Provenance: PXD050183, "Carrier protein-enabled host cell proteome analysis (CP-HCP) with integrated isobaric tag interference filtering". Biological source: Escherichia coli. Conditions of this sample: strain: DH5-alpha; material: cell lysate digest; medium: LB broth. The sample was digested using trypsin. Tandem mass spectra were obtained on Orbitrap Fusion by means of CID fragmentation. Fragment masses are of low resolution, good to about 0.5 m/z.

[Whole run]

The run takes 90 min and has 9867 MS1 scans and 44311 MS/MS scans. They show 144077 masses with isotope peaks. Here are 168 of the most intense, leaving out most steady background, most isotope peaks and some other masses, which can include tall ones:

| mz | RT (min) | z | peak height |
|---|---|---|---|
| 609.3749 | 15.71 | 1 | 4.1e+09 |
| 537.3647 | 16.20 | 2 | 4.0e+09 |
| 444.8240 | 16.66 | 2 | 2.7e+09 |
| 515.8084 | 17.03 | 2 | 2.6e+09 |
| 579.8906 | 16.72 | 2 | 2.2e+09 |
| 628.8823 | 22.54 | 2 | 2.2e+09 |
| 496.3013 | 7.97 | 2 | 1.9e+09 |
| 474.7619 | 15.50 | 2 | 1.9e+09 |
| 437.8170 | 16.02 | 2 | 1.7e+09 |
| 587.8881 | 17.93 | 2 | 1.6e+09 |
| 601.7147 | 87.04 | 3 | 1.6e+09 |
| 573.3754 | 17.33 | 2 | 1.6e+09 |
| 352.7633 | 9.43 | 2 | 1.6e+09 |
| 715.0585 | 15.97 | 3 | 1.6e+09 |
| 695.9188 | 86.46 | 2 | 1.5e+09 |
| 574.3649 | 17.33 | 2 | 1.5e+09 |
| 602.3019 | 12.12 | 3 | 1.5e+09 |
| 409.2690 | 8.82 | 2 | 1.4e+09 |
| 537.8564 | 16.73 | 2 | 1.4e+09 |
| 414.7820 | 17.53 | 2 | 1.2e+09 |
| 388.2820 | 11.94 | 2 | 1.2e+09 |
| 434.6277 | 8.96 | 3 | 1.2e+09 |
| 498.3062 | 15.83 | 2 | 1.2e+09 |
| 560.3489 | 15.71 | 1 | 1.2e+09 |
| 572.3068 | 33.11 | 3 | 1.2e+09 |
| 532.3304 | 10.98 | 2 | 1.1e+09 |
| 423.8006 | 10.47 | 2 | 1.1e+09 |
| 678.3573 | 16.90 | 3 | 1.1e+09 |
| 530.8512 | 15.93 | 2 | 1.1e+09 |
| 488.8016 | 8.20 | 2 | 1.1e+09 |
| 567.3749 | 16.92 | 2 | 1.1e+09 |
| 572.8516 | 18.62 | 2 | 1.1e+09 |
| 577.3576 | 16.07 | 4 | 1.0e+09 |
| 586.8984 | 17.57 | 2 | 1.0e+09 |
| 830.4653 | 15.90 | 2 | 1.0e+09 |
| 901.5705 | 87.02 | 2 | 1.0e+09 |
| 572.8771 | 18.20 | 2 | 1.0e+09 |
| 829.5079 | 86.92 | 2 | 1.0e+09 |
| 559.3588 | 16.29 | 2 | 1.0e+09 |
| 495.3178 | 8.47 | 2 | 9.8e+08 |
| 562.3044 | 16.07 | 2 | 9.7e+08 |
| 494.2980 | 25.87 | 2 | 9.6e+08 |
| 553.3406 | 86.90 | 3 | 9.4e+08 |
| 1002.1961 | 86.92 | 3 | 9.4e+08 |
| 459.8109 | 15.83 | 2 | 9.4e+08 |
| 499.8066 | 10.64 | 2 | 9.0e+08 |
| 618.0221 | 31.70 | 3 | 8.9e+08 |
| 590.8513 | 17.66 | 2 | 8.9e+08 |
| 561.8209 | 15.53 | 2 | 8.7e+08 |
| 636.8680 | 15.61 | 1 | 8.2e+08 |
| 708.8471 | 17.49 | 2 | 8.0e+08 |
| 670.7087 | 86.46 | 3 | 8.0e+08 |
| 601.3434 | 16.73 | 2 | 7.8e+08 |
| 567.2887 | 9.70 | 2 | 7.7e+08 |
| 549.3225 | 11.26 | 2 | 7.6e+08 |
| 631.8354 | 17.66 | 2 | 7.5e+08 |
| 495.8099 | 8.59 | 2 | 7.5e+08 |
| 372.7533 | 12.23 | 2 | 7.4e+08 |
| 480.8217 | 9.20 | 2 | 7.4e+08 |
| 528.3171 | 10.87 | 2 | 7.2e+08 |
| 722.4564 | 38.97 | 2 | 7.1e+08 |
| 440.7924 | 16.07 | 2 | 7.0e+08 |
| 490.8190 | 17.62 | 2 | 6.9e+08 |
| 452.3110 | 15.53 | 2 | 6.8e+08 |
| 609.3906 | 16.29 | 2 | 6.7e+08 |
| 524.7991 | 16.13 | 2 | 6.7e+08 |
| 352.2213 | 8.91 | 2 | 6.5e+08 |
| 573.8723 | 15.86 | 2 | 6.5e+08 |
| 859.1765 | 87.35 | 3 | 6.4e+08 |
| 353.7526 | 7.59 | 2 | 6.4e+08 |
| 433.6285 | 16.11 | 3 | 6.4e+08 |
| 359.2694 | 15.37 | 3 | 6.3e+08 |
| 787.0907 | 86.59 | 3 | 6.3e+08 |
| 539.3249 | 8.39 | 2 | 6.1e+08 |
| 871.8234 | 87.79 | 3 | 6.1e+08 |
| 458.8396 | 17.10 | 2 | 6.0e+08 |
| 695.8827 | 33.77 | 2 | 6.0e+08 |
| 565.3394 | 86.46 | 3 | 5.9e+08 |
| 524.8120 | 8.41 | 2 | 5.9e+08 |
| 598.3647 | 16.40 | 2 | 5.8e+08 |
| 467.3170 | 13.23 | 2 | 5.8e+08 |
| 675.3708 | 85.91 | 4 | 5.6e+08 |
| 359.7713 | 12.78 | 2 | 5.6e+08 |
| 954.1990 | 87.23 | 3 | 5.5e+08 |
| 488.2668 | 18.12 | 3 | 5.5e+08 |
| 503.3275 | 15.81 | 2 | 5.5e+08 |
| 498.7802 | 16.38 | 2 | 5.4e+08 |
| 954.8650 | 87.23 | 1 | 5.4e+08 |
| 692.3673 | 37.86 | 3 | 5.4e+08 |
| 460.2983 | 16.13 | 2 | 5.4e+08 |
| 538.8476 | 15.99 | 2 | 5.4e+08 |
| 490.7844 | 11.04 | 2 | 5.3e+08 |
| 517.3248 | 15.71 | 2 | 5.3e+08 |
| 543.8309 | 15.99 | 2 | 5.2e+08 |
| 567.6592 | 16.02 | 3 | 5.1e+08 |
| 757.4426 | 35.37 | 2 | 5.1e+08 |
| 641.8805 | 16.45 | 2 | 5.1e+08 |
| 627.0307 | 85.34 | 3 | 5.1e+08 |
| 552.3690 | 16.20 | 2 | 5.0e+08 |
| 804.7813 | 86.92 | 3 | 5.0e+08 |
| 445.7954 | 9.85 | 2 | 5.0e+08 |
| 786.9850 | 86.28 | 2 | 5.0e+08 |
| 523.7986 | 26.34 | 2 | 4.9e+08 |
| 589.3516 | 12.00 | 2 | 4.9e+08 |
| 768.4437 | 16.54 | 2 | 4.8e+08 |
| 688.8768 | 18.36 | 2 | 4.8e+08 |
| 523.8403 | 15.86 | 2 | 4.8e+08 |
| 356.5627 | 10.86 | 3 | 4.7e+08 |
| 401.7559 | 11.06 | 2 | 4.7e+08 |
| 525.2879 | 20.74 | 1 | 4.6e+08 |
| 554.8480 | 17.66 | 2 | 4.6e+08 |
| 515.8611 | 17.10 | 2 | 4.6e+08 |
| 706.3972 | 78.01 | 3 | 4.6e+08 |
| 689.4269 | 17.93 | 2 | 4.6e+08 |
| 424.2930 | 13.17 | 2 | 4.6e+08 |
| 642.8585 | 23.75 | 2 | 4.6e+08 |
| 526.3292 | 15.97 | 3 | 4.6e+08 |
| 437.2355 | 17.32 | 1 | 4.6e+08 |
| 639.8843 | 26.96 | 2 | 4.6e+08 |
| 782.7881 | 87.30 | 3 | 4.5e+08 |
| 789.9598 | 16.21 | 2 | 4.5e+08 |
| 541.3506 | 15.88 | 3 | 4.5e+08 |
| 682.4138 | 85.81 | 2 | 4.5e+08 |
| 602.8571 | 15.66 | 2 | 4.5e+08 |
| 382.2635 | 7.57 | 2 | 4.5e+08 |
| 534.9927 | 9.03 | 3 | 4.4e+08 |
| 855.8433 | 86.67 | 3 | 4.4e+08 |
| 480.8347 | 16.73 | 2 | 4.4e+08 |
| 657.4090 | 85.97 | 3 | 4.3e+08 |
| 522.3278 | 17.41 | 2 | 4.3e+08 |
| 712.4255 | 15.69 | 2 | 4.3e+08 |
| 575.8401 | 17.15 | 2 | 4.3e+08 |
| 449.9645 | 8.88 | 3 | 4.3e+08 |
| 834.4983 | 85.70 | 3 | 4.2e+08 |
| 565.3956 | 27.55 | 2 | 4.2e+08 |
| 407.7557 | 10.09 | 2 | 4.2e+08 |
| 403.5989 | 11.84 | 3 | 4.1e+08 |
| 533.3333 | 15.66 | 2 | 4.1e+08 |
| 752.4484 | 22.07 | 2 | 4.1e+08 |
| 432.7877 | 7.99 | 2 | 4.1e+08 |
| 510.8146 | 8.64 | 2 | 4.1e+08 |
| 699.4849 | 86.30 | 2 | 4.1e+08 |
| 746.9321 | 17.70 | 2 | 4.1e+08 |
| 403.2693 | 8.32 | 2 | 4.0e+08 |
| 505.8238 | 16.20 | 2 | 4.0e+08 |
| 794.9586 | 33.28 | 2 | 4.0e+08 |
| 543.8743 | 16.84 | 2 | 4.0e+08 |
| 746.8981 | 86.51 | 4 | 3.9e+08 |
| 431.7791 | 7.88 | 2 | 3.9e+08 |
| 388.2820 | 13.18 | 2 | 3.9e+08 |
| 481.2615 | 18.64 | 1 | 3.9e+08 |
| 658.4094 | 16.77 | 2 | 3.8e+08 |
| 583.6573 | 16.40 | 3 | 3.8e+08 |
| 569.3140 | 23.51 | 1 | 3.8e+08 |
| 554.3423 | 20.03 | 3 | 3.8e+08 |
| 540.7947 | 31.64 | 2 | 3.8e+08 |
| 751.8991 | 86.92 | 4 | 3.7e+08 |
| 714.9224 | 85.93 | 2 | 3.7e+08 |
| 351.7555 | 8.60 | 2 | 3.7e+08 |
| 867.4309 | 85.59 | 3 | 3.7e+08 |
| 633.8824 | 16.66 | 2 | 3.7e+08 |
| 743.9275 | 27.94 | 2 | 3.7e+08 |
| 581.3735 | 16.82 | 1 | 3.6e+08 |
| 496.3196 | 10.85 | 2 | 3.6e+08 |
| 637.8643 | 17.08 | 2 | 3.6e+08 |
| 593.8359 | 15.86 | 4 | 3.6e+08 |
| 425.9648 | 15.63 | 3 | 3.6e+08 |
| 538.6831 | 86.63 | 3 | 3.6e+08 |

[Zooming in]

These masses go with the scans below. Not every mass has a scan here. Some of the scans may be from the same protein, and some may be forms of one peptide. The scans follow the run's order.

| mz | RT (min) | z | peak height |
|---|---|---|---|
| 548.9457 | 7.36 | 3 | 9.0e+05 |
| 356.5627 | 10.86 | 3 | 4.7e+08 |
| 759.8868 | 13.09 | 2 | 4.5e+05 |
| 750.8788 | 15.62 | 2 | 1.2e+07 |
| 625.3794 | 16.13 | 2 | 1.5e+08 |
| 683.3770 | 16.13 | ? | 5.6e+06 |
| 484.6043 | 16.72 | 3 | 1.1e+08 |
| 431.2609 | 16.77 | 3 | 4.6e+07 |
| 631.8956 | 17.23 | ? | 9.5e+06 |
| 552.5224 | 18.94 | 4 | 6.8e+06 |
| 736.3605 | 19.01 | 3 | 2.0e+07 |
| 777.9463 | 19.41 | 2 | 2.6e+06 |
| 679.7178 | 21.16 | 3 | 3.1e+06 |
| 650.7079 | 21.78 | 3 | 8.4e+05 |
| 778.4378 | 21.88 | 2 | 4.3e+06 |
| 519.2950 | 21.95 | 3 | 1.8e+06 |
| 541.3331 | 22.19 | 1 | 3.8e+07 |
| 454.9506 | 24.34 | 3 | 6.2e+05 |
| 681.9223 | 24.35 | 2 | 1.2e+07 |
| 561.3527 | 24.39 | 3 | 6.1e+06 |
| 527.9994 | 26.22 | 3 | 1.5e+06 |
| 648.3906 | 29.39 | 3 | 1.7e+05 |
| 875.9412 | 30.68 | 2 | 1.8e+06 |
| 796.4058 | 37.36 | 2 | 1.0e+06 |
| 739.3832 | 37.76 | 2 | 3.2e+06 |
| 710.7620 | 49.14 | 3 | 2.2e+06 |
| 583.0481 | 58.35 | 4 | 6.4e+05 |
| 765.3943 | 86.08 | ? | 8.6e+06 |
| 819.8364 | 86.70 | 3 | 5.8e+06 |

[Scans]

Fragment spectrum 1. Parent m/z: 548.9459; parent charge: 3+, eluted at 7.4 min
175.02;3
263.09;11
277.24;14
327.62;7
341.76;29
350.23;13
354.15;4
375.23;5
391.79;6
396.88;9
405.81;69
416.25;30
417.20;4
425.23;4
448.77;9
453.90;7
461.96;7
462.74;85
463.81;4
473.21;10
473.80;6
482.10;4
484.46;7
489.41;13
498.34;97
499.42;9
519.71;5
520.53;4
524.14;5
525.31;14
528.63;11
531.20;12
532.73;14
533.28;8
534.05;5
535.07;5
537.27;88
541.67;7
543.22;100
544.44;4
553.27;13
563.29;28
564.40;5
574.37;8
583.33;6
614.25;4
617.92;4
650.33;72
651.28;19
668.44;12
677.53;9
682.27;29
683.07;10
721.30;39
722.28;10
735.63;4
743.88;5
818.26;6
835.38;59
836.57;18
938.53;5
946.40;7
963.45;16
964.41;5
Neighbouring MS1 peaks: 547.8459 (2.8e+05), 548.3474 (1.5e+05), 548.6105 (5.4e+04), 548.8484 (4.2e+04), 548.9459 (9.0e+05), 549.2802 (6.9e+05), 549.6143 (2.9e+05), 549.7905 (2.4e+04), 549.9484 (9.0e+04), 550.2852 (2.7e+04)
Matched peaks: y1 +R = 175.02; y3 +TV = 375.23; y5 +TS = 563.29; y6 +S = 650.33; y7 +A = 721.30; y8 +N = 835.38; y9 +Q = 963.45; b2 +(+229.16)-AD = 416.25; b3 +H = 553.27; b3++ = 277.24; b4 +E = 682.27; b4++ = 341.76; b5++ +Q = 405.81; b6++ +N = 462.74; b7++ +A = 498.34; b8++ +S = 541.67; y9-NH3 = 946.40; y9-H2O++ = 473.21; b7-H2O++ = 489.41; b8-H2O++ = 532.73; b11-H2O++ = 677.53; a3 = 525.31; precursor-H2O+++ = 543.22; b2 13C = 417.20; y5 13C = 564.40; y6 13C = 651.28; b4 13C = 683.07; y7 13C = 722.28; y8 13C = 836.57; y9 13C = 964.41
Best candidate: (+229.16)-ADHEQNASTSTVR, probability 0.99
Source protein: Citrate synthase (gltA, P0ABH7)

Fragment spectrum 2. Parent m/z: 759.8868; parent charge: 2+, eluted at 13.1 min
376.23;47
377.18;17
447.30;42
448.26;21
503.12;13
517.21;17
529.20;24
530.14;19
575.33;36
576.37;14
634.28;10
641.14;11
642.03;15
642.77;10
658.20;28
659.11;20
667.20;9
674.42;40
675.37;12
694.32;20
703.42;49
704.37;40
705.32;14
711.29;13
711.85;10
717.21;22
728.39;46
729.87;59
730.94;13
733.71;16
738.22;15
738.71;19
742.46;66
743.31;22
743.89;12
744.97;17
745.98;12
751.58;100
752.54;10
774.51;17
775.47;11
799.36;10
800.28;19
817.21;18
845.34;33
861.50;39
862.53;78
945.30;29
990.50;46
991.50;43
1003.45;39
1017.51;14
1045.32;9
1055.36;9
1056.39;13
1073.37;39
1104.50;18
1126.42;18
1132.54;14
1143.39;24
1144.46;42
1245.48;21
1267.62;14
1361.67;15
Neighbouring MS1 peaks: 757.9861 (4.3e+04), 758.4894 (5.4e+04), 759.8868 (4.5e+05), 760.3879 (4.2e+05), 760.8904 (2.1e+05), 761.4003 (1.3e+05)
Matched peaks: y1 +K(+229.16) = 376.23; y2 +A = 447.30; y3 +Q = 575.33; y4 +Q = 703.42; y5 +A = 774.51; y6 +S = 861.50; y7 +E = 990.50; b5 = 529.20; b6 +E = 658.20; b11 = 1143.39; b6-NH3 = 641.14; b8-NH3 = 799.36; b10-NH3 = 1055.36; b11-NH3 = 1126.42; y1 13C = 377.18; y3 13C = 576.37; y5 13C = 775.47
Best candidate: DADNLESAQQAK(+229.16), probability 0.99
Source protein: Cyclopropane-fatty-acyl-phospholipid synthase (cfa, P0A9H7)

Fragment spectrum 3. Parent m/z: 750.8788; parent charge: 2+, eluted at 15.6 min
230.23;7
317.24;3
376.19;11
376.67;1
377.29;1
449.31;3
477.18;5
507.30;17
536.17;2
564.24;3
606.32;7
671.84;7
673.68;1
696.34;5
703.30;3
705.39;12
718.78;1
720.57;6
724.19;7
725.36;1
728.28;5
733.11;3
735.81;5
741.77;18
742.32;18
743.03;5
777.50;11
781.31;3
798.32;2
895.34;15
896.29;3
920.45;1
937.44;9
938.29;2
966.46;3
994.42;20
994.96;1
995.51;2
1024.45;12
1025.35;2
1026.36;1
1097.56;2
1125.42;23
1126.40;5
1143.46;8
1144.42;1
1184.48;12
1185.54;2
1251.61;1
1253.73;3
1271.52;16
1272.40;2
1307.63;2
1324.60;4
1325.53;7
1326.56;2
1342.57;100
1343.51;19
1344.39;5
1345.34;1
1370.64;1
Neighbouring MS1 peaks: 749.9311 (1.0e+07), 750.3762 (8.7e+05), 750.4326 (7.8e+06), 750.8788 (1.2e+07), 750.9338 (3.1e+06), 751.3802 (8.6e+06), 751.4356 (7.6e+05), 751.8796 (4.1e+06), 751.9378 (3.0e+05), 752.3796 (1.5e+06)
Matched peaks: y1 +K(+229.16) = 376.19; y2 +M = 507.30; y3 +V = 606.32; y5 +GN = 777.50; y6 +C(+57.02) = 937.44; y7 +S = 1024.45; y8 +C(+57.02) = 1184.48; b1 +(+229.16)-S = 317.24; b2 +C(+57.02) = 477.18; b3 +S = 564.24; b4 +C(+57.02) = 724.19; b5 +G = 781.31; b6 +N = 895.34; b7 +V = 994.42; b8 +M = 1125.42; y4-NH3 = 703.30; a2 = 449.31; a3 = 536.17; a4 = 696.34; a7 = 966.46; precursor-H2O++ = 741.77; b4 13C = 725.36; b6 13C = 896.29; y6 13C = 938.29; y7 13C = 1025.35; b8 13C = 1126.40; y8 13C = 1185.54
Best candidate: (+229.16)-SC(+57.02)SC(+57.02)GNVMK(+229.16), probability 0.99
Source protein: Large ribosomal subunit protein bL31 (rpmE, P0A7N0)

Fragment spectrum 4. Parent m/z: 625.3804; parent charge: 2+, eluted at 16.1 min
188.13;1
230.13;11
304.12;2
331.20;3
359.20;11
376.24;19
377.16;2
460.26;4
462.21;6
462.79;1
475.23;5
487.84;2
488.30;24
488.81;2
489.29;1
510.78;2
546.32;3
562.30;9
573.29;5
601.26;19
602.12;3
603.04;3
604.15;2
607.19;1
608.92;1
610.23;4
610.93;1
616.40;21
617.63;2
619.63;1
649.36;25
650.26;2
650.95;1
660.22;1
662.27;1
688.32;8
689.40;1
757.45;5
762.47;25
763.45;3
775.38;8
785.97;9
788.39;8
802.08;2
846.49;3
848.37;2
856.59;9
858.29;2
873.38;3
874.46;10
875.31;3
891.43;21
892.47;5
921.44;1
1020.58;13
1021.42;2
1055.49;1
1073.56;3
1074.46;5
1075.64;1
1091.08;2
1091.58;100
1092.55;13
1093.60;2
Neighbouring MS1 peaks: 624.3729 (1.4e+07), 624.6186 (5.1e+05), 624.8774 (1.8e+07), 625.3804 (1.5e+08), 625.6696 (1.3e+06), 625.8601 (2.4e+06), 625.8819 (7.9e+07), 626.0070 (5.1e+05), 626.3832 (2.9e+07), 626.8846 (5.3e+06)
Matched peaks: y1 +K(+229.16) = 376.24; y2 +V = 475.23; y3 +S = 562.30; y4 +S = 649.36; y5 +I = 762.47; y6 +E = 891.43; b1 +(+229.16)-E = 359.20; b2 +E = 488.30; b3 +I = 601.26; b4 +S = 688.32; b5 +S = 775.38; b6 +V = 874.46; b5-H2O = 757.45; a1 = 331.20; a2 = 460.26; a3 = 573.29; a6 = 846.49; precursor-H2O++ = 616.40; y1 13C = 377.16; b3 13C = 602.12; y4 13C = 650.26; b4 13C = 689.40; y5 13C = 763.45; b6 13C = 875.31; y6 13C = 892.47
Best candidate: (+229.16)-EEISSVK(+229.16), probability 0.99
Source protein: Citrate synthase (gltA, P0ABH7)

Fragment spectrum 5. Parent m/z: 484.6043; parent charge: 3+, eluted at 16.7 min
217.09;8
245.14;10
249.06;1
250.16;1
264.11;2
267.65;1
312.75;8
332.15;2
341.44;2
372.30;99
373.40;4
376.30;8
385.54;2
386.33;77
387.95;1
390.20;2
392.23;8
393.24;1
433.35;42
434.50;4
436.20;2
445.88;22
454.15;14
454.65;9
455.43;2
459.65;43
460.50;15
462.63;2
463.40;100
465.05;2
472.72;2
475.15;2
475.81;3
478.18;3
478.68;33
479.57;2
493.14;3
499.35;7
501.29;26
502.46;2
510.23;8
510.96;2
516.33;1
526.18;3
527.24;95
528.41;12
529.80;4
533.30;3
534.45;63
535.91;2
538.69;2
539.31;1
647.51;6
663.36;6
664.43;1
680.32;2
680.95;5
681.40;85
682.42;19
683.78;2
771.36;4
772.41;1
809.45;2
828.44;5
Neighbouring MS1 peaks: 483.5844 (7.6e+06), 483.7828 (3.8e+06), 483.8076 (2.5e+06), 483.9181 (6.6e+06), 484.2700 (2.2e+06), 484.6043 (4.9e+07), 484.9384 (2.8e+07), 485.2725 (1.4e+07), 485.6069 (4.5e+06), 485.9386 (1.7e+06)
Matched peaks: y1 +K(+229.16) = 376.30; y2 +G = 433.35; y3 +T = 534.45; y4 +F = 681.40; y5 +F = 828.44; y6++ +P = 463.40; b1 +(+229.16)-C(+57.02) = 390.20; b2 +H = 527.24; b3++ +P = 312.75; b4 +F = 771.36; b4++ = 386.33; b5++ +F = 459.65; b6++ +T = 510.23; b6-H2O++ = 501.29; b7-H2O++ = 529.80; a2 = 499.35; precursor-H2O+++ = 478.68; y2 13C = 434.50; b2 13C = 528.41; y4 13C = 682.42; b4 13C = 772.41
Best candidate: (+229.16)-C(+57.02)HPFFTGK(+229.16), probability 0.99
Source protein: Large ribosomal subunit protein bL31 (rpmE, P0A7N0)

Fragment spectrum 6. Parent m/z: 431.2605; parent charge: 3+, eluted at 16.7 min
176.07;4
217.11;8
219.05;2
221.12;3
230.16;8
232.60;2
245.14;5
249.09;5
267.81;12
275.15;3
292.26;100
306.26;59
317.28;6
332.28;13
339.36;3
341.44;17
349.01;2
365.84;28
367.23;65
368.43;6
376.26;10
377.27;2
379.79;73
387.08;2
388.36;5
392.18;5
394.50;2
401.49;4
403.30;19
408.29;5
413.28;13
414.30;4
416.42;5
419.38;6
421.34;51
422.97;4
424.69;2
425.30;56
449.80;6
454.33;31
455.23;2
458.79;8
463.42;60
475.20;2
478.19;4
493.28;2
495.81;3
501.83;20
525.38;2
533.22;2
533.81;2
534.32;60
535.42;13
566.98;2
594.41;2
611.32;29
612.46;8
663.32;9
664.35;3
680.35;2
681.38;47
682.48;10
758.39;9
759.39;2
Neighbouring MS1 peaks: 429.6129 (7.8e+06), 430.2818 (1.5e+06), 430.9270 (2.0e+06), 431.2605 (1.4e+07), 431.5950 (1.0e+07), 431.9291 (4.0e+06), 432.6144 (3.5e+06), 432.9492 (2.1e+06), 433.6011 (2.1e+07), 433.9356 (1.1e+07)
Compared with scan 5, the neutral mass is about 160.03 Da lighter. Recurring here: scan 5's y1, y3, y4 and y6++. Moved by the same mass, divided by the ion's charge: scan 5's b2 to 367.23 (b1 here), b4 to 611.32 (b3 here), b4++ to 306.26 (b3++ here), b5++ to 379.79 (b4++ here).
Matched peaks: y1 +K(+229.16) = 376.26; y2++ +G = 217.11; y3 +T = 534.32; y3++ = 267.81; y4 +F = 681.38; y4++ = 341.44; y6++ +PF = 463.42; b1 +(+229.16)-H = 367.23; b3 +PF = 611.32; b3++ = 306.26; b4 +F = 758.39; b4++ = 379.79; b6++ +TG = 458.79; y4-H2O++ = 332.28; b5-H2O++ = 421.34; precursor-H2O+++ = 425.30; b1 13C = 368.43; y1 13C = 377.27; y3 13C = 535.42; b3 13C = 612.46; y4 13C = 682.48; b4 13C = 759.39
Best candidate: (+229.16)-HPFFTGK(+229.16), probability 0.99
Source protein: Large ribosomal subunit protein bL31 (rpmE, P0A7N0)

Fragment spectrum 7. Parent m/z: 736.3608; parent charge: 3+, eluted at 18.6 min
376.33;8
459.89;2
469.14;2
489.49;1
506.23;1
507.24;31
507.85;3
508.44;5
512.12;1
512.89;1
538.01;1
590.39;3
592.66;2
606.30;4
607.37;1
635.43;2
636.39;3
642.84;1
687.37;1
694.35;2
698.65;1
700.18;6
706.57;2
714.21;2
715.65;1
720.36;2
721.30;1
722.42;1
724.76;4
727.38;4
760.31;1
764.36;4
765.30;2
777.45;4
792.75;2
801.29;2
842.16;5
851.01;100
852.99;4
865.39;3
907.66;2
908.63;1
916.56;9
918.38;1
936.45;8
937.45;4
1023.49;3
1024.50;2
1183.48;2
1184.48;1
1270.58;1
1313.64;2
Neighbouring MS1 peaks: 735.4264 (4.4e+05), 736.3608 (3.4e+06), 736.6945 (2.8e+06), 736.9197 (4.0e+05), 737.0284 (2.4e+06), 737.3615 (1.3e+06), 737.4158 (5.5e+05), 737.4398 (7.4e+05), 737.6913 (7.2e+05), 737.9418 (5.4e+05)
Compared with scan 3, this peptide measures about 706.32 Da heavier. The peaks in common include that scan's y1, y2, y3 and y5. Shifted by that mass: scan 3's b1 to 1023.49 (b7 here), b2 to 1183.48 (b8 here), b3 to 1270.58 (b9 here).
Matched peaks: y1 +K(+229.16) = 376.33; y2 +M = 507.24; y3 +V = 606.30; y5 +GN = 777.45; y9++ = 636.39; b4 = 764.36; b5 +T = 865.39; b6 +A = 936.45; b7 +S = 1023.49; b8 +C(+57.02) = 1183.48; b9 +S = 1270.58; b13++ = 851.01; b14++ +M = 916.56; y3 13C = 607.37; b4 13C = 765.30
Best candidate: (+229.16)-YEEITASC(+57.02)SC(+57.02)GNVMK(+229.16), probability 0.99
Source protein: Large ribosomal subunit protein bL31 (rpmE, P0A7N0)

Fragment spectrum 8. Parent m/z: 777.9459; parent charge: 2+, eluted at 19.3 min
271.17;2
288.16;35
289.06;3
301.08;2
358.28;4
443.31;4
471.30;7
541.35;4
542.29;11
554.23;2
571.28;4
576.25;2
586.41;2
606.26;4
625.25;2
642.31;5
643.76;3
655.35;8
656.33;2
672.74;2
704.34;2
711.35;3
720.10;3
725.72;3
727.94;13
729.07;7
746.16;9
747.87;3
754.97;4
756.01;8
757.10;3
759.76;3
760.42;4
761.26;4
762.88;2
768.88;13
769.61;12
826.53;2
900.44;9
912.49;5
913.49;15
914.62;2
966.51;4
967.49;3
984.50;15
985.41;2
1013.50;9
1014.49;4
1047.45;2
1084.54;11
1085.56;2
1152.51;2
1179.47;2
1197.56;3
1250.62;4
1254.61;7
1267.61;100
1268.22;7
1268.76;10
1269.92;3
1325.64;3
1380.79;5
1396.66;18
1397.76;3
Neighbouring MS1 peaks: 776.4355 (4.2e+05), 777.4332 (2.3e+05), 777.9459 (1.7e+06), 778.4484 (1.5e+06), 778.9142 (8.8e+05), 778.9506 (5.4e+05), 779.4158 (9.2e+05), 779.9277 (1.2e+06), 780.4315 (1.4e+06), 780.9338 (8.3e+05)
Matched peaks: y2 +IR = 288.16; y5 +PAD = 571.28; y6 +A = 642.31; y9 +NGS = 900.44; y10 +I = 1013.50; y11 +A = 1084.54; y12 +I = 1197.56; y13 +G = 1254.61; b1 +(+229.16)-A = 301.08; b2 +G = 358.28; b3 +I = 471.30; b4 +A = 542.29; b5 +I = 655.35; b7 +NG = 826.53; b8 +S = 913.49; b9 +A = 984.50; b12 +PAD = 1267.61; b13 +I = 1380.79; y2-NH3 = 271.17; y5-NH3 = 554.23; y6-NH3 = 625.25; y7-H2O = 711.35; b9-H2O = 966.51; b12-NH3 = 1250.62; a3 = 443.31; precursor-H2O++ = 768.88; b5 13C = 656.33; b8 13C = 914.62; b9 13C = 985.41; y10 13C = 1014.49; y11 13C = 1085.56
Best candidate: (+229.16)-AGIAINGSAPADIR, probability 0.99
Source protein: Cyclopropane-fatty-acyl-phospholipid synthase (cfa, P0A9H7)

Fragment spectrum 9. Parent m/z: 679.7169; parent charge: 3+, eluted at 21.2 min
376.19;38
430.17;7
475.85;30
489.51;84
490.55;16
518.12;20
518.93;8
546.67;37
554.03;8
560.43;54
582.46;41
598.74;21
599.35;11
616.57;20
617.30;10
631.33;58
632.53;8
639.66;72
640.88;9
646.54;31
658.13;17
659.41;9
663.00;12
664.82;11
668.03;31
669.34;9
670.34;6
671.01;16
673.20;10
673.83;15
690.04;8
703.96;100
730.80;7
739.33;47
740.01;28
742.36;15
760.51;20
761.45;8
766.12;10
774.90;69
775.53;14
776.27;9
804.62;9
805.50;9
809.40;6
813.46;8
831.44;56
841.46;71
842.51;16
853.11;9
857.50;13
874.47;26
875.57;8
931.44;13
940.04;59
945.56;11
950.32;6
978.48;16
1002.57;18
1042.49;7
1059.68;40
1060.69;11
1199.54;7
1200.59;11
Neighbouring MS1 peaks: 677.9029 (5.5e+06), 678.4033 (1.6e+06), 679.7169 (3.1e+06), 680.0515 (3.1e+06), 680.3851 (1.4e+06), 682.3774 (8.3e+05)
Matched peaks: y1 +K(+229.16) = 376.19; y2 +L = 489.51; y3 +A = 560.43; y4 +A = 631.33; y5 +E = 760.51; y6 +N = 874.47; y7 +A = 945.56; y8 +G = 1002.57; y9 +G = 1059.68; y10++ +H = 598.74; y14++ = 804.62; b2 +(+229.16)-SL = 430.17; b3 +W = 616.57; b4 +G = 673.20; b6 +PA = 841.46; b7 +H = 978.48; b9++ +GG = 546.67; b10++ +A = 582.46; b11++ +N = 639.66; b12++ +E = 703.96; b13++ +A = 739.33; b14++ +A = 774.90; b15++ +L = 831.44; y6-NH3 = 857.50; y9-NH3 = 1042.49; b14-H2O++ = 766.12; a6 = 813.46; a5 or y5-H2O = 742.36; y2 13C = 490.55; y4 13C = 632.53; y5 13C = 761.45; b6 13C = 842.51; y6 13C = 875.57; y9 13C = 1060.69
Best candidate: (+229.16)-SLWGPAHGGANEAALK(+229.16), probability 0.99
Source protein: Citrate synthase (gltA, P0ABH7)

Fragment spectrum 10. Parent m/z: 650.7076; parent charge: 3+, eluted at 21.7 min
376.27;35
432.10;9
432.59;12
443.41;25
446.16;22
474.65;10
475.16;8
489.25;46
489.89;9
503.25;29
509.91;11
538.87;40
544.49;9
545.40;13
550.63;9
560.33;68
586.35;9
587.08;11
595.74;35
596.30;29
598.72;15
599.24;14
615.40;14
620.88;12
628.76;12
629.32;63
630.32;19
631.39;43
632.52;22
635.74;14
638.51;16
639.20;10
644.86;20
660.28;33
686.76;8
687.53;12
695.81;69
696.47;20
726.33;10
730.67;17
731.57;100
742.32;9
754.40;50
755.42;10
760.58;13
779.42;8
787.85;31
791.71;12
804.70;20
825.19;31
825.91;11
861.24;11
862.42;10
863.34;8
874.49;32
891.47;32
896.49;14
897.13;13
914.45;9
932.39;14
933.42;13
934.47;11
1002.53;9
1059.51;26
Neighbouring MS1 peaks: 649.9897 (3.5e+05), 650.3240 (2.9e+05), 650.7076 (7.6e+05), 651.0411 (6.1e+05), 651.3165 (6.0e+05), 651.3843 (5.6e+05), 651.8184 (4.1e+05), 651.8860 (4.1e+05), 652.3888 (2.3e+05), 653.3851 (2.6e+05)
Compared with scan 9, the neutral mass is about 87.03 Da lighter. Shared peaks include scan 9's y2, y3, y4, y5, y6, y8, y9 and y10++. Shifted by that mass, divided by the ion's charge: scan 9's b4 to 586.35 (b3 here), b6 to 754.40 (b5 here), b7 to 891.47 (b6 here), b9++ to 503.25 (b8++ here), b10++ to 538.87 (b9++ here).
Matched peaks: y1 +K(+229.16) = 376.27; y2 +L = 489.25; y3 +A = 560.33; y4 +A = 631.39; y5 +E = 760.58; y6 +N = 874.49; y8 +GA = 1002.53; y9 +G = 1059.51; y10++ +H = 598.72; b3 +(+229.16)-LWG = 586.35; b5 +PA = 754.40; b6 +H = 891.47; b8++ +GG = 503.25; b9++ +A = 538.87; b10++ +N = 595.74; b11++ +E = 660.28; b12++ +A = 695.81; b13++ +A = 731.57; b14++ +L = 787.85; b7++ or y13+++ = 474.65; precursor-H2O+++ = 644.86; y4 13C = 632.52; b5 13C = 755.42
Best candidate: (+229.16)-LWGPAHGGANEAALK(+229.16), probability 0.99
Source protein: Citrate synthase (gltA, P0ABH7)

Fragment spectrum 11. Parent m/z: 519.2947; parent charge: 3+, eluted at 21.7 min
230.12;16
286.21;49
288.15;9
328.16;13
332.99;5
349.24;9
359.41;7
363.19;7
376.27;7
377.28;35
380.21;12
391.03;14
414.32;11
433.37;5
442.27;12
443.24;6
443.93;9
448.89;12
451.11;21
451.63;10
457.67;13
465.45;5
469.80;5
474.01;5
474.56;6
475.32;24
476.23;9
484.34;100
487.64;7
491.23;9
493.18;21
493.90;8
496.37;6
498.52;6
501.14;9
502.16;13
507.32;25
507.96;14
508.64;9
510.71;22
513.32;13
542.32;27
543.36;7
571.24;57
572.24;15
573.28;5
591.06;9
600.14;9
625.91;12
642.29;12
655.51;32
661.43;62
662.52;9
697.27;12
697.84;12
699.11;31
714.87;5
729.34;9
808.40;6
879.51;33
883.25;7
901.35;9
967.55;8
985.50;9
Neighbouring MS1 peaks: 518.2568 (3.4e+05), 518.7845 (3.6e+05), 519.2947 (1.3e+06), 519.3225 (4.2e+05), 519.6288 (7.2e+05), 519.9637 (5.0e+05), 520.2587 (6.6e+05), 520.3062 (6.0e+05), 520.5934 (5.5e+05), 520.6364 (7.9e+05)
Against scan 8, this peptide measures about 0.99 Da heavier. The peaks in common include that scan's b4, b5, y2, y5 and y6.
Matched peaks: y2 +IR = 288.15; y5 +PAD = 571.24; y5++ = 286.21; y6 +A = 642.29; y7 +S = 729.34; y9 +N(+0.98)G = 901.35; y9++ = 451.11; y10++ +I = 507.96; y12++ +IA = 600.14; b4 = 542.32; b5 +I = 655.51; b7++ +N(+0.98)G = 414.32; b8++ +S = 457.67; b9 +A = 985.50; b9++ = 493.18; b8-H2O++ = 448.89; b9-H2O = 967.55; b9-H2O++ = 484.34; b12-H2O++ = 625.91; precursor-H2O+++ = 513.32; y5 13C = 572.24
Best candidate: (+229.16)-AGIAIN(+0.98)GSAPADIR, probability 0.95
Source protein: Cyclopropane-fatty-acyl-phospholipid synthase (cfa, P0A9H7)

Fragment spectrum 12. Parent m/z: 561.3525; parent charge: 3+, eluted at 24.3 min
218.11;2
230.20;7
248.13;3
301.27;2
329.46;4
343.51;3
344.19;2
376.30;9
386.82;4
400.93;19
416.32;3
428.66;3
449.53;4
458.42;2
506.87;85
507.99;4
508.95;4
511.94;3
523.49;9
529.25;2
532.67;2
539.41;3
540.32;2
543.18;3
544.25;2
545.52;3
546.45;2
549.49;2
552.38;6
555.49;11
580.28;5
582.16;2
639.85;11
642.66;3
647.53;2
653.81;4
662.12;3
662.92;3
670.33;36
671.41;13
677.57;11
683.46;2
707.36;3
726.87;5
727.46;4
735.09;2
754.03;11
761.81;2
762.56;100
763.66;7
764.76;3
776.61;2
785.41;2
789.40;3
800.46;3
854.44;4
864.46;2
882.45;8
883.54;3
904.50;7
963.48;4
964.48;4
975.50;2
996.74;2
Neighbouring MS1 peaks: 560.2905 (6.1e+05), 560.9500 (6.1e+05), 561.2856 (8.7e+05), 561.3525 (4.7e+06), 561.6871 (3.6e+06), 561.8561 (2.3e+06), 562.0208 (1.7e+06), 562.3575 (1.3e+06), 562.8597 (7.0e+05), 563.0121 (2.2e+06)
Matched peaks: y1 +K(+229.16) = 376.30; y2 +F = 523.49; y3 +F = 670.33; y4 +D = 785.41; y5 +P = 882.45; y7++ +K(+229.16)N = 677.57; b1 +(+229.16)-V = 329.46; b3 +K(+229.16)N = 800.46; b3++ = 400.93; b4++ +P = 449.53; b5++ +D = 506.87; a1 = 301.27; precursor-H2O+++ = 555.49; y3 13C = 671.41; y5 13C = 883.54
Best candidate: (+229.16)-VK(+229.16)NPDFFK(+229.16), probability 0.99
Source protein: Cyclopropane-fatty-acyl-phospholipid synthase (cfa, P0A9H7)

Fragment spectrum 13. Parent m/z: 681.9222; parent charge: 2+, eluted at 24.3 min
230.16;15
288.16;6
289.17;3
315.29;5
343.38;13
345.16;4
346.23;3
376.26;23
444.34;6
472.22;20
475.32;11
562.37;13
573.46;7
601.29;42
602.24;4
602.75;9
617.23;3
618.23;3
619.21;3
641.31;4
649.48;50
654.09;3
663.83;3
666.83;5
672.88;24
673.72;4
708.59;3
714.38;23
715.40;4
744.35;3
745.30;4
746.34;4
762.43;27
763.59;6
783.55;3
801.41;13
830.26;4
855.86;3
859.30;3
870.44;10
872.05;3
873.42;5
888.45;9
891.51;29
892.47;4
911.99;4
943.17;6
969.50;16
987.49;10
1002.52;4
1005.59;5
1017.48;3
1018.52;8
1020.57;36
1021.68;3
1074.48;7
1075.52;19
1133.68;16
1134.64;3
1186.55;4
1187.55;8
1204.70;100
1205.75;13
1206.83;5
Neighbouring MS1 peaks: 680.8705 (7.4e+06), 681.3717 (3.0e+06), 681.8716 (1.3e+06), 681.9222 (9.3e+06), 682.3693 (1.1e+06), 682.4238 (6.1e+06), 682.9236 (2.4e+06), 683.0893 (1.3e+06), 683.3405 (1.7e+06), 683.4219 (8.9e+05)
Compared with scan 4, this peptide measures about 113.08 Da heavier. The peaks in common include that scan's y1, y2, y3, y4, y5 and y6. Shifted by that mass: that scan's b1 to 472.22 (b2 here), b2 to 601.29 (b3 here), b3 to 714.38 (b4 here), b4 to 801.41 (b5 here), b5 to 888.45 (b6 here).
Matched peaks: y1 +K(+229.16) = 376.26; y2 +V = 475.32; y3 +S = 562.37; y4 +S = 649.48; y5 +I = 762.43; y6 +E = 891.51; y7 +E = 1020.57; b1 +(+229.16)-L = 343.38; b2 +E = 472.22; b3 +E = 601.29; b4 +I = 714.38; b5 +S = 801.41; b6 +S = 888.45; b7 +V = 987.49; y6-H2O = 873.42; y7-H2O = 1002.52; b5-H2O = 783.55; b6-H2O = 870.44; b7-H2O = 969.50; a1 = 315.29; a2 = 444.34; precursor-H2O++ = 672.88; b3 13C = 602.24; b4 13C = 715.40; y5 13C = 763.59; y6 13C = 892.47; y7 13C = 1021.68
Best candidate: (+229.16)-LEEISSVK(+229.16), probability 0.99
Source protein: Citrate synthase (gltA, P0ABH7)

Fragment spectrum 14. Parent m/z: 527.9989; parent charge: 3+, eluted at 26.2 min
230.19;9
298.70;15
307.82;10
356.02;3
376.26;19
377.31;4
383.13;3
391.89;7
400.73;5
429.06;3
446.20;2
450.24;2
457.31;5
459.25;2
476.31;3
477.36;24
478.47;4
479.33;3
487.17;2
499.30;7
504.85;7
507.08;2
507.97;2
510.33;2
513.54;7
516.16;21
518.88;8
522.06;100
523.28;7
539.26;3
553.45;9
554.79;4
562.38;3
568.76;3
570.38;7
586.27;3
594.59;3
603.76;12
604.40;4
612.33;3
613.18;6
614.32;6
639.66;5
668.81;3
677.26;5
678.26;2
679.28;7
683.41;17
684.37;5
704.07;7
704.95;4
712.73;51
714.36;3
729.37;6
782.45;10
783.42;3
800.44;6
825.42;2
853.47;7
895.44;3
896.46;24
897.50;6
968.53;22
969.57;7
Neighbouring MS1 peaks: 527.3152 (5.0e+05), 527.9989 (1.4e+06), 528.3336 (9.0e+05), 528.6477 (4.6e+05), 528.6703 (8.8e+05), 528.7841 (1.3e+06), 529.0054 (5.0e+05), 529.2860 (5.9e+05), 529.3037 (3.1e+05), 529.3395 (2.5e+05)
Matched peaks: y1 +K(+229.16) = 376.26; y2 +T = 477.36; y3 +H = 614.32; y3++ = 307.82; y4 +D = 729.37; y5 +A = 800.44; y5++ = 400.73; y6++ +V = 450.24; b2 +(+229.16)-NI = 457.31; b3 +L = 570.38; b4 +L = 683.41; b5 +V = 782.45; b6 +A = 853.47; b7 +D = 968.53; b8++ +H = 553.45; b9++ +T = 603.76; y2-H2O = 459.25; precursor-H2O+++ = 522.06; y1 13C = 377.31; y2 13C = 478.47; b4 13C = 684.37; b7 13C = 969.57
Best candidate: (+229.16)-NILLVADHTK(+229.16), probability 0.99
Source protein: HTH-type transcriptional repressor CsqR (csqR, P32144)

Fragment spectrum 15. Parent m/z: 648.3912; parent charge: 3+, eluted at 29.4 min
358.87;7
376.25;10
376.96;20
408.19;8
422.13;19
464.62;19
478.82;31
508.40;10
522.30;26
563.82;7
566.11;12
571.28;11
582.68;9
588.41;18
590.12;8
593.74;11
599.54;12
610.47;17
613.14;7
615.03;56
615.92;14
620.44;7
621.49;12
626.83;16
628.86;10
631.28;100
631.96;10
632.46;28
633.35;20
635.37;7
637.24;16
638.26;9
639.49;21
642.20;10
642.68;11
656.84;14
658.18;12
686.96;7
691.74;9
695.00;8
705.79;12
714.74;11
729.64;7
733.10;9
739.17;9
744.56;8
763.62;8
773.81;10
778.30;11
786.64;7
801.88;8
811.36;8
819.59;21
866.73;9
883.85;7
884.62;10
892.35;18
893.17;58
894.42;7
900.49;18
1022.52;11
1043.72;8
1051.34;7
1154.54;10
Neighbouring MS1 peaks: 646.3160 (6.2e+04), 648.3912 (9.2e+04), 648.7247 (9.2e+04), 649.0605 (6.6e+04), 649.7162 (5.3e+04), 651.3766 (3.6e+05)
Matched peaks: y5 = 631.28; y8 +PGD = 900.49; y11++ +QLS = 615.03; b2 +(+229.16)-K(+229.16)A = 658.18; b5++ +GQL = 478.82; b6 +S = 1043.72; b6++ = 522.30; b8++ +PG = 599.54; b9++ +D = 656.84; b10++ +P = 705.79; b12++ +VL = 811.36
Best candidate: (+229.16)-K(+229.16)AGQLSPGDPVLFR, probability 0.99
Source protein: Intermembrane transport protein PqiB (pqiB, P43671)

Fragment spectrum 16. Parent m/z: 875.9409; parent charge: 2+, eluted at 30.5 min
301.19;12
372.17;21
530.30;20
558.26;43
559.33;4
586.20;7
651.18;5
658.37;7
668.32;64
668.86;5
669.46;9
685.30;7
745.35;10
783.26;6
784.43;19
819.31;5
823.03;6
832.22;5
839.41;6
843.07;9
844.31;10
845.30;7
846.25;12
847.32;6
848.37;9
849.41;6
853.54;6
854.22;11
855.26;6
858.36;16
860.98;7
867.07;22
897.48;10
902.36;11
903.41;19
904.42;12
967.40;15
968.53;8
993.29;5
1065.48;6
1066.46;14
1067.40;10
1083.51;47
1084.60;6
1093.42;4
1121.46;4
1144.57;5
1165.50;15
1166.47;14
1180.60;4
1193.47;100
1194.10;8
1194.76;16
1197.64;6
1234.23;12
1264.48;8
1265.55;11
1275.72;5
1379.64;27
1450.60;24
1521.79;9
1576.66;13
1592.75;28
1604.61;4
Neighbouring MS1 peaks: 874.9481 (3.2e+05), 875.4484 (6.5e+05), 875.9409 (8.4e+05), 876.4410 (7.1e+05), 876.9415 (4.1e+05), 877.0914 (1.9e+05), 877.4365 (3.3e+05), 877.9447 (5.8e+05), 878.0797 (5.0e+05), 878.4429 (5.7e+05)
Matched peaks: y5 = 668.32; y6 +D = 783.26; y7 +A = 854.22; y8 +I = 967.40; y10 +PE = 1193.47; y11 +W = 1379.64; y12 +A = 1450.60; b1 +(+229.16)-A = 301.19; b2 +A = 372.17; b3 +W = 558.26; b5 +PE = 784.43; b6 +I = 897.48; b7 +A = 968.53; b8 +D = 1083.51; b9 +N = 1197.64; b12 +YSE = 1576.66; y5-NH3 = 651.18; b8-H2O = 1065.48; b9-NH3 = 1180.60; a3 = 530.30; precursor-H2O++ = 867.07; b3 13C = 559.33; y7 13C = 855.26; b8 13C = 1084.60
Best candidate: (+229.16)-AAWPEIADNYSER, probability 0.99
Source protein: Cyclopropane-fatty-acyl-phospholipid synthase (cfa, P0A9H7)

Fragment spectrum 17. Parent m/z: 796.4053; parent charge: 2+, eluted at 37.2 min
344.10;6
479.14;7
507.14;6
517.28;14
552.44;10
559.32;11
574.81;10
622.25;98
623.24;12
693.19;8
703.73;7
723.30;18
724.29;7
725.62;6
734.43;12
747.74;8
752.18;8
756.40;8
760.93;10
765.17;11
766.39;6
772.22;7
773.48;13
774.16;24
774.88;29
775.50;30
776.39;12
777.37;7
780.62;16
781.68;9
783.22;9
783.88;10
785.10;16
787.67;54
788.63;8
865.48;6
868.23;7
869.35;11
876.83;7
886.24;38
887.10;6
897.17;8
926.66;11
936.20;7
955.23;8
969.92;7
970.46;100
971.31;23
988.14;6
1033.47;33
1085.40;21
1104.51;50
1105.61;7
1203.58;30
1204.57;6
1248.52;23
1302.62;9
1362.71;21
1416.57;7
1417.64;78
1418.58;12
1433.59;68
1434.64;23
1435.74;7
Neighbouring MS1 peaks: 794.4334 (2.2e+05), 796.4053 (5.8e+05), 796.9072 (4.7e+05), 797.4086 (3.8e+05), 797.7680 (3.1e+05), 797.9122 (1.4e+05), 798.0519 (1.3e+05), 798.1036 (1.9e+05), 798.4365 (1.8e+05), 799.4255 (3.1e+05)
Matched peaks: y5 = 559.32; y8 +TYF = 970.46; y9 +D = 1085.40; y10 +Y = 1248.52; b1 +(+229.16)-N = 344.10; b2 +Y = 507.14; b3 +D = 622.25; b4 +T = 723.30; b5 +Y = 886.24; b6 +F = 1033.47; b7 +A = 1104.51; b8 +V = 1203.58; b9 +V = 1302.62; b10 +D = 1417.64; b5-H2O = 868.23; a2 = 479.14; y7 or b5-NH3 = 869.35; precursor-H2O++ = 787.67; b3 13C = 623.24; b4 13C = 724.29; b5 13C = 887.10; y8 13C = 971.31; b7 13C = 1105.61; b8 13C = 1204.57; b10 13C = 1418.58
Best candidate: (+229.16)-NYDTYFAVVDR, probability 0.99
Source protein: Cyclopropane-fatty-acyl-phospholipid synthase (cfa, P0A9H7)

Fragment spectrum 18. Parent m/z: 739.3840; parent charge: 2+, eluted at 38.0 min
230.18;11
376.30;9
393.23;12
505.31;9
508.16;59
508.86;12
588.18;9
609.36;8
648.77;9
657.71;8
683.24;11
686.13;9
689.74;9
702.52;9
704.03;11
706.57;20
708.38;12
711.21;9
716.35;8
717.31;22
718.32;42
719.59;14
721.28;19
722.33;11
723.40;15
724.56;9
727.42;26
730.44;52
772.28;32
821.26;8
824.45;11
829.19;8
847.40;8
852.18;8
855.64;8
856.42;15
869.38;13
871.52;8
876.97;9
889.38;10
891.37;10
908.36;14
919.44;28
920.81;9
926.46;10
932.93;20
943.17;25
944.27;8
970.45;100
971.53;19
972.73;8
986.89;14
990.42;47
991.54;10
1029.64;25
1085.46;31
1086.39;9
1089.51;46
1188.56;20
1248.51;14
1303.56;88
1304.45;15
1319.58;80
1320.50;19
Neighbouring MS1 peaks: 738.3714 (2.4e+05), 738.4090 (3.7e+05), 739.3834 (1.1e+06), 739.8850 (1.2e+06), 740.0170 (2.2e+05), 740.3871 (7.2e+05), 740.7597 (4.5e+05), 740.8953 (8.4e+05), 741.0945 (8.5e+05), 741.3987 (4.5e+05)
Relative to scan 17, this peptide measures about 114.04 Da lighter. Shared peaks include that scan's y8 and y9. Moved by the same mass: scan 17's b2 to 393.23 (b1 here), b3 to 508.16 (b2 here), b4 to 609.36 (b3 here), b5 to 772.28 (b4 here), b6 to 919.44 (b5 here).
Matched peaks: y7 = 869.38; y8 +T = 970.45; y9 +D = 1085.46; b1 +(+229.16)-Y = 393.23; b2 +D = 508.16; b3 +T = 609.36; b4 +Y = 772.28; b5 +F = 919.44; b6 +A = 990.42; b7 +V = 1089.51; b8 +V = 1188.56; b9 +D = 1303.56; y7-NH3 = 852.18; a5 = 891.37; precursor-H2O++ = 730.44; y8 13C = 971.53; b6 13C = 991.54; y9 13C = 1086.39; b9 13C = 1304.45
Best candidate: (+229.16)-YDTYFAVVDR, probability 0.99
Source protein: Cyclopropane-fatty-acyl-phospholipid synthase (cfa, P0A9H7)

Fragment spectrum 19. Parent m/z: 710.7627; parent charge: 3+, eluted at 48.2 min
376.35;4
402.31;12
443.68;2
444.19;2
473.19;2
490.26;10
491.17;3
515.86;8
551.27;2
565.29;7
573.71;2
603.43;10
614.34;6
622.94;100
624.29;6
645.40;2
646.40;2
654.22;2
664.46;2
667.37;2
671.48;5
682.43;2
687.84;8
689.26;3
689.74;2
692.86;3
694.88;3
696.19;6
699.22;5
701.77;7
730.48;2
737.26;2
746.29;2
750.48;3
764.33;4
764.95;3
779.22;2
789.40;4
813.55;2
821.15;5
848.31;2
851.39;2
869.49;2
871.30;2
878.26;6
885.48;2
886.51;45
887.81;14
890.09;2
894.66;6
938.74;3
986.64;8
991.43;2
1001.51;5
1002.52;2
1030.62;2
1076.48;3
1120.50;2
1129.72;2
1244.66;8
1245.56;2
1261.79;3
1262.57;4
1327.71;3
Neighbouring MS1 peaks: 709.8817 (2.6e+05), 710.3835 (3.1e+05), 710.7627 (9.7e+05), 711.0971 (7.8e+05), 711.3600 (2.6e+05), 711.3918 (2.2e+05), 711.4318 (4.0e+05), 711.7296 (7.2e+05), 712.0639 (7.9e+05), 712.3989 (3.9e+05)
Matched peaks: y1 +K(+229.16) = 376.35; y2 +N = 490.26; y3 +I = 603.43; y4 +W = 789.40; y5 +P = 886.51; y5++ = 443.68; y6 +D = 1001.51; y9 +LNV = 1327.71; b3++ +(+229.16)-K(+229.16)TD = 402.31; b5 +LN = 1030.62; b5++ = 515.86; b6 +V = 1129.72; b6++ = 565.29; b7 +D = 1244.66; b7++ = 622.94; b10++ +PWI = 821.15; y2 13C = 491.17; y6 13C = 1002.52; b7 13C = 1245.56
Best candidate: (+229.16)-K(+229.16)TDLNVDPWINK(+229.16), probability 0.99
Source protein: Cyclopropane-fatty-acyl-phospholipid synthase (cfa, P0A9H7)

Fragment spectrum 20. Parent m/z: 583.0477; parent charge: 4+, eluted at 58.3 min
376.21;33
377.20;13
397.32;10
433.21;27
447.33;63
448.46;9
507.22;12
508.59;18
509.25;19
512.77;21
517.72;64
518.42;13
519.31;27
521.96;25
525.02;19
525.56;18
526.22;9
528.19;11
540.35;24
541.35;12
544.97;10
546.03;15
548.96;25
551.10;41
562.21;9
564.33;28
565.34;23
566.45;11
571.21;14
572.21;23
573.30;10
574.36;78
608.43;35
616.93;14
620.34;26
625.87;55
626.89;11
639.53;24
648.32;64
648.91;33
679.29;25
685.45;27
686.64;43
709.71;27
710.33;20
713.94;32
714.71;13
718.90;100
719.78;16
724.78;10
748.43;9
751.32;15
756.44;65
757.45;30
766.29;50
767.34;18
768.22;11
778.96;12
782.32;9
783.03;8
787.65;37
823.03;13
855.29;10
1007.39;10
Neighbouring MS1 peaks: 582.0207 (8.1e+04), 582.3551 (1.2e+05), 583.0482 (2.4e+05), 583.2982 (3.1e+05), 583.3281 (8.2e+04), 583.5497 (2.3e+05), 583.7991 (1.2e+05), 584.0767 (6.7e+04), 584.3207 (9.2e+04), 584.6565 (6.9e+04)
Matched peaks: y1 +K(+229.16) = 376.21; y2 +M = 507.22; y3 +G = 564.33; y4 +D = 679.29; y5 +S = 766.29; y7++ +MH = 517.72; y9++ +SE = 625.87; y10++ +W = 718.90; y11++ +H = 787.65; y12++ +A = 823.03; b3 +(+229.16)-VGW = 572.21; b4 +I = 685.45; b5 +A = 756.44; b6++ +H = 447.33; b7++ +W = 540.35; b9++ +SE = 648.32; b10++ +M = 713.94; b11++ +H = 782.32; b12+++ +S = 551.10; b14+++ +DG = 608.43; b3 13C = 573.30; b5 13C = 757.45; y5 13C = 767.34
Best candidate: (+229.16)-VGWIAHWSEMHSDGMK(+229.16), probability 0.99
Source protein: Citrate synthase (gltA, P0ABH7)

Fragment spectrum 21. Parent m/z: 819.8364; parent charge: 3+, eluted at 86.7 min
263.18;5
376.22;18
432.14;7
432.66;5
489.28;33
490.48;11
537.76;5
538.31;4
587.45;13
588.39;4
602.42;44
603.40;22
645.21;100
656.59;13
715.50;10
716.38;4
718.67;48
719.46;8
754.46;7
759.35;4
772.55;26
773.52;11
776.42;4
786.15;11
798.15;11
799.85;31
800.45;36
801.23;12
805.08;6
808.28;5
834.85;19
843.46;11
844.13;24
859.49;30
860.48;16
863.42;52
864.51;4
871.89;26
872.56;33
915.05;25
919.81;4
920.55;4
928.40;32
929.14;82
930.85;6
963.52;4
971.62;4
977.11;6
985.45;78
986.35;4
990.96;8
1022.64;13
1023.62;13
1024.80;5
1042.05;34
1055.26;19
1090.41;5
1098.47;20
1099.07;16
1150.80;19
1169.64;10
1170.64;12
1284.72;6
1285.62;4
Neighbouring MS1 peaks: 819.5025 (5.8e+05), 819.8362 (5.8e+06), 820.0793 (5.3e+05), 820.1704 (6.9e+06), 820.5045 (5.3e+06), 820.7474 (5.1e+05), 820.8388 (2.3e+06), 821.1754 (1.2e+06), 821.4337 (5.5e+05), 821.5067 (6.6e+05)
Matched peaks: y1 +K(+229.16) = 376.22; y2 +L = 489.28; y3 +I = 602.42; y4 +I = 715.50; y5 +G = 772.55; y6 +S = 859.49; y7 +Y = 1022.64; y8 +F = 1169.64; y9 +D = 1284.72; y12++ +PNV = 798.15; b3 +(+229.16)-K(+229.16)LY = 863.42; b3++ = 432.14; b5++ +PN = 537.76; b7++ +VD = 645.21; b8++ +F = 718.67; b9++ +Y = 800.45; b10++ +S = 843.46; b11++ +G = 871.89; b12++ +I = 928.40; b13++ +I = 985.45; b14++ +L = 1042.05; y5-H2O = 754.46; b1 or b6++ = 587.45; b10-NH3++ or b10-H2O++ = 834.85; y3 13C = 603.40; y4 13C = 716.38; y5 13C = 773.52; y6 13C = 860.48; b3 13C = 864.51; y9 13C = 1285.62
Best candidate: (+229.16)-K(+229.16)LYPNVDFYSGIILK(+229.16), probability 0.99
Source protein: Citrate synthase (gltA, P0ABH7)

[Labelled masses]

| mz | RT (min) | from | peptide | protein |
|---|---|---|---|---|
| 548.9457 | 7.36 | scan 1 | (+229.16)-ADHEQNASTSTVR | gltA |
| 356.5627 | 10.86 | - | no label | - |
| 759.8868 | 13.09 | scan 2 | DADNLESAQQAK(+229.16) | cfa |
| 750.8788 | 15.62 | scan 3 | (+229.16)-SC(+57.02)SC(+57.02)GNVMK(+229.16) | rpmE |
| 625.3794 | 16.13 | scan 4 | (+229.16)-EEISSVK(+229.16) | gltA |
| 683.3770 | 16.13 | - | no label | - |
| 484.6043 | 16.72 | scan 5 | (+229.16)-C(+57.02)HPFFTGK(+229.16) | rpmE |
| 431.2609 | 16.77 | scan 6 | (+229.16)-HPFFTGK(+229.16) | rpmE |
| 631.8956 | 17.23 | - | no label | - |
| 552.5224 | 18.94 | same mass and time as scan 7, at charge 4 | (+229.16)-YEEITASC(+57.02)SC(+57.02)GNVMK(+229.16) | rpmE |
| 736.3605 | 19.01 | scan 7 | (+229.16)-YEEITASC(+57.02)SC(+57.02)GNVMK(+229.16) | rpmE |
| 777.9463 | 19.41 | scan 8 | (+229.16)-AGIAINGSAPADIR | cfa |
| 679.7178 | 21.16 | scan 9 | (+229.16)-SLWGPAHGGANEAALK(+229.16) | gltA |
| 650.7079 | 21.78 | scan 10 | (+229.16)-LWGPAHGGANEAALK(+229.16) | gltA |
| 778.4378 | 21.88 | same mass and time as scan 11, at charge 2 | (+229.16)-AGIAIN(+0.98)GSAPADIR | cfa |
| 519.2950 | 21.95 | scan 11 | (+229.16)-AGIAIN(+0.98)GSAPADIR | cfa |
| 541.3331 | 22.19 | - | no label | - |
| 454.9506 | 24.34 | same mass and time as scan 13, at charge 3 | (+229.16)-LEEISSVK(+229.16) | gltA |
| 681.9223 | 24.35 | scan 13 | (+229.16)-LEEISSVK(+229.16) | gltA |
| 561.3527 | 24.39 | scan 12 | (+229.16)-VK(+229.16)NPDFFK(+229.16) | cfa |
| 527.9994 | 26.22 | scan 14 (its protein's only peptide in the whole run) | (+229.16)-NILLVADHTK(+229.16) | csqR (rests on one peptide) |
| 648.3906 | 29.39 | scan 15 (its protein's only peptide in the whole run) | (+229.16)-K(+229.16)AGQLSPGDPVLFR | pqiB (rests on one peptide) |
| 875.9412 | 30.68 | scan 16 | (+229.16)-AAWPEIADNYSER | cfa |
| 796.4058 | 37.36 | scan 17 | (+229.16)-NYDTYFAVVDR | cfa |
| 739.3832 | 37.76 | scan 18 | (+229.16)-YDTYFAVVDR | cfa |
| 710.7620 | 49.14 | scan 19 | (+229.16)-K(+229.16)TDLNVDPWINK(+229.16) | cfa |
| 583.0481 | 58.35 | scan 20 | (+229.16)-VGWIAHWSEMHSDGMK(+229.16) | gltA |
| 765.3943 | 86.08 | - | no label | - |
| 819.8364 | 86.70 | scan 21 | (+229.16)-K(+229.16)LYPNVDFYSGIILK(+229.16) | gltA |

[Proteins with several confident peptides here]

- Scans 1, 4, 9, 10, 13, 20 and 21: 7 peptides of Citrate synthase (gltA, P0ABH7). These scans cover residues 228-240, 259-274, 276-283, 357-371 and 390-405 of its 427 residues.
- Scans 2, 8, 11, 12, 16, 17, 18 and 19: 7 peptides of Cyclopropane-fatty-acyl-phospholipid synthase (cfa, P0A9H7). These scans cover residues 27-48, 144-155, 245-255, 272-283 and 330-342 of its 382 residues.
- Scans 3, 5, 6 and 7: 4 peptides of Large ribosomal subunit protein bL31 (rpmE, P0A7N0). These scans cover residues 9-23 and 40-47 of its 70 residues.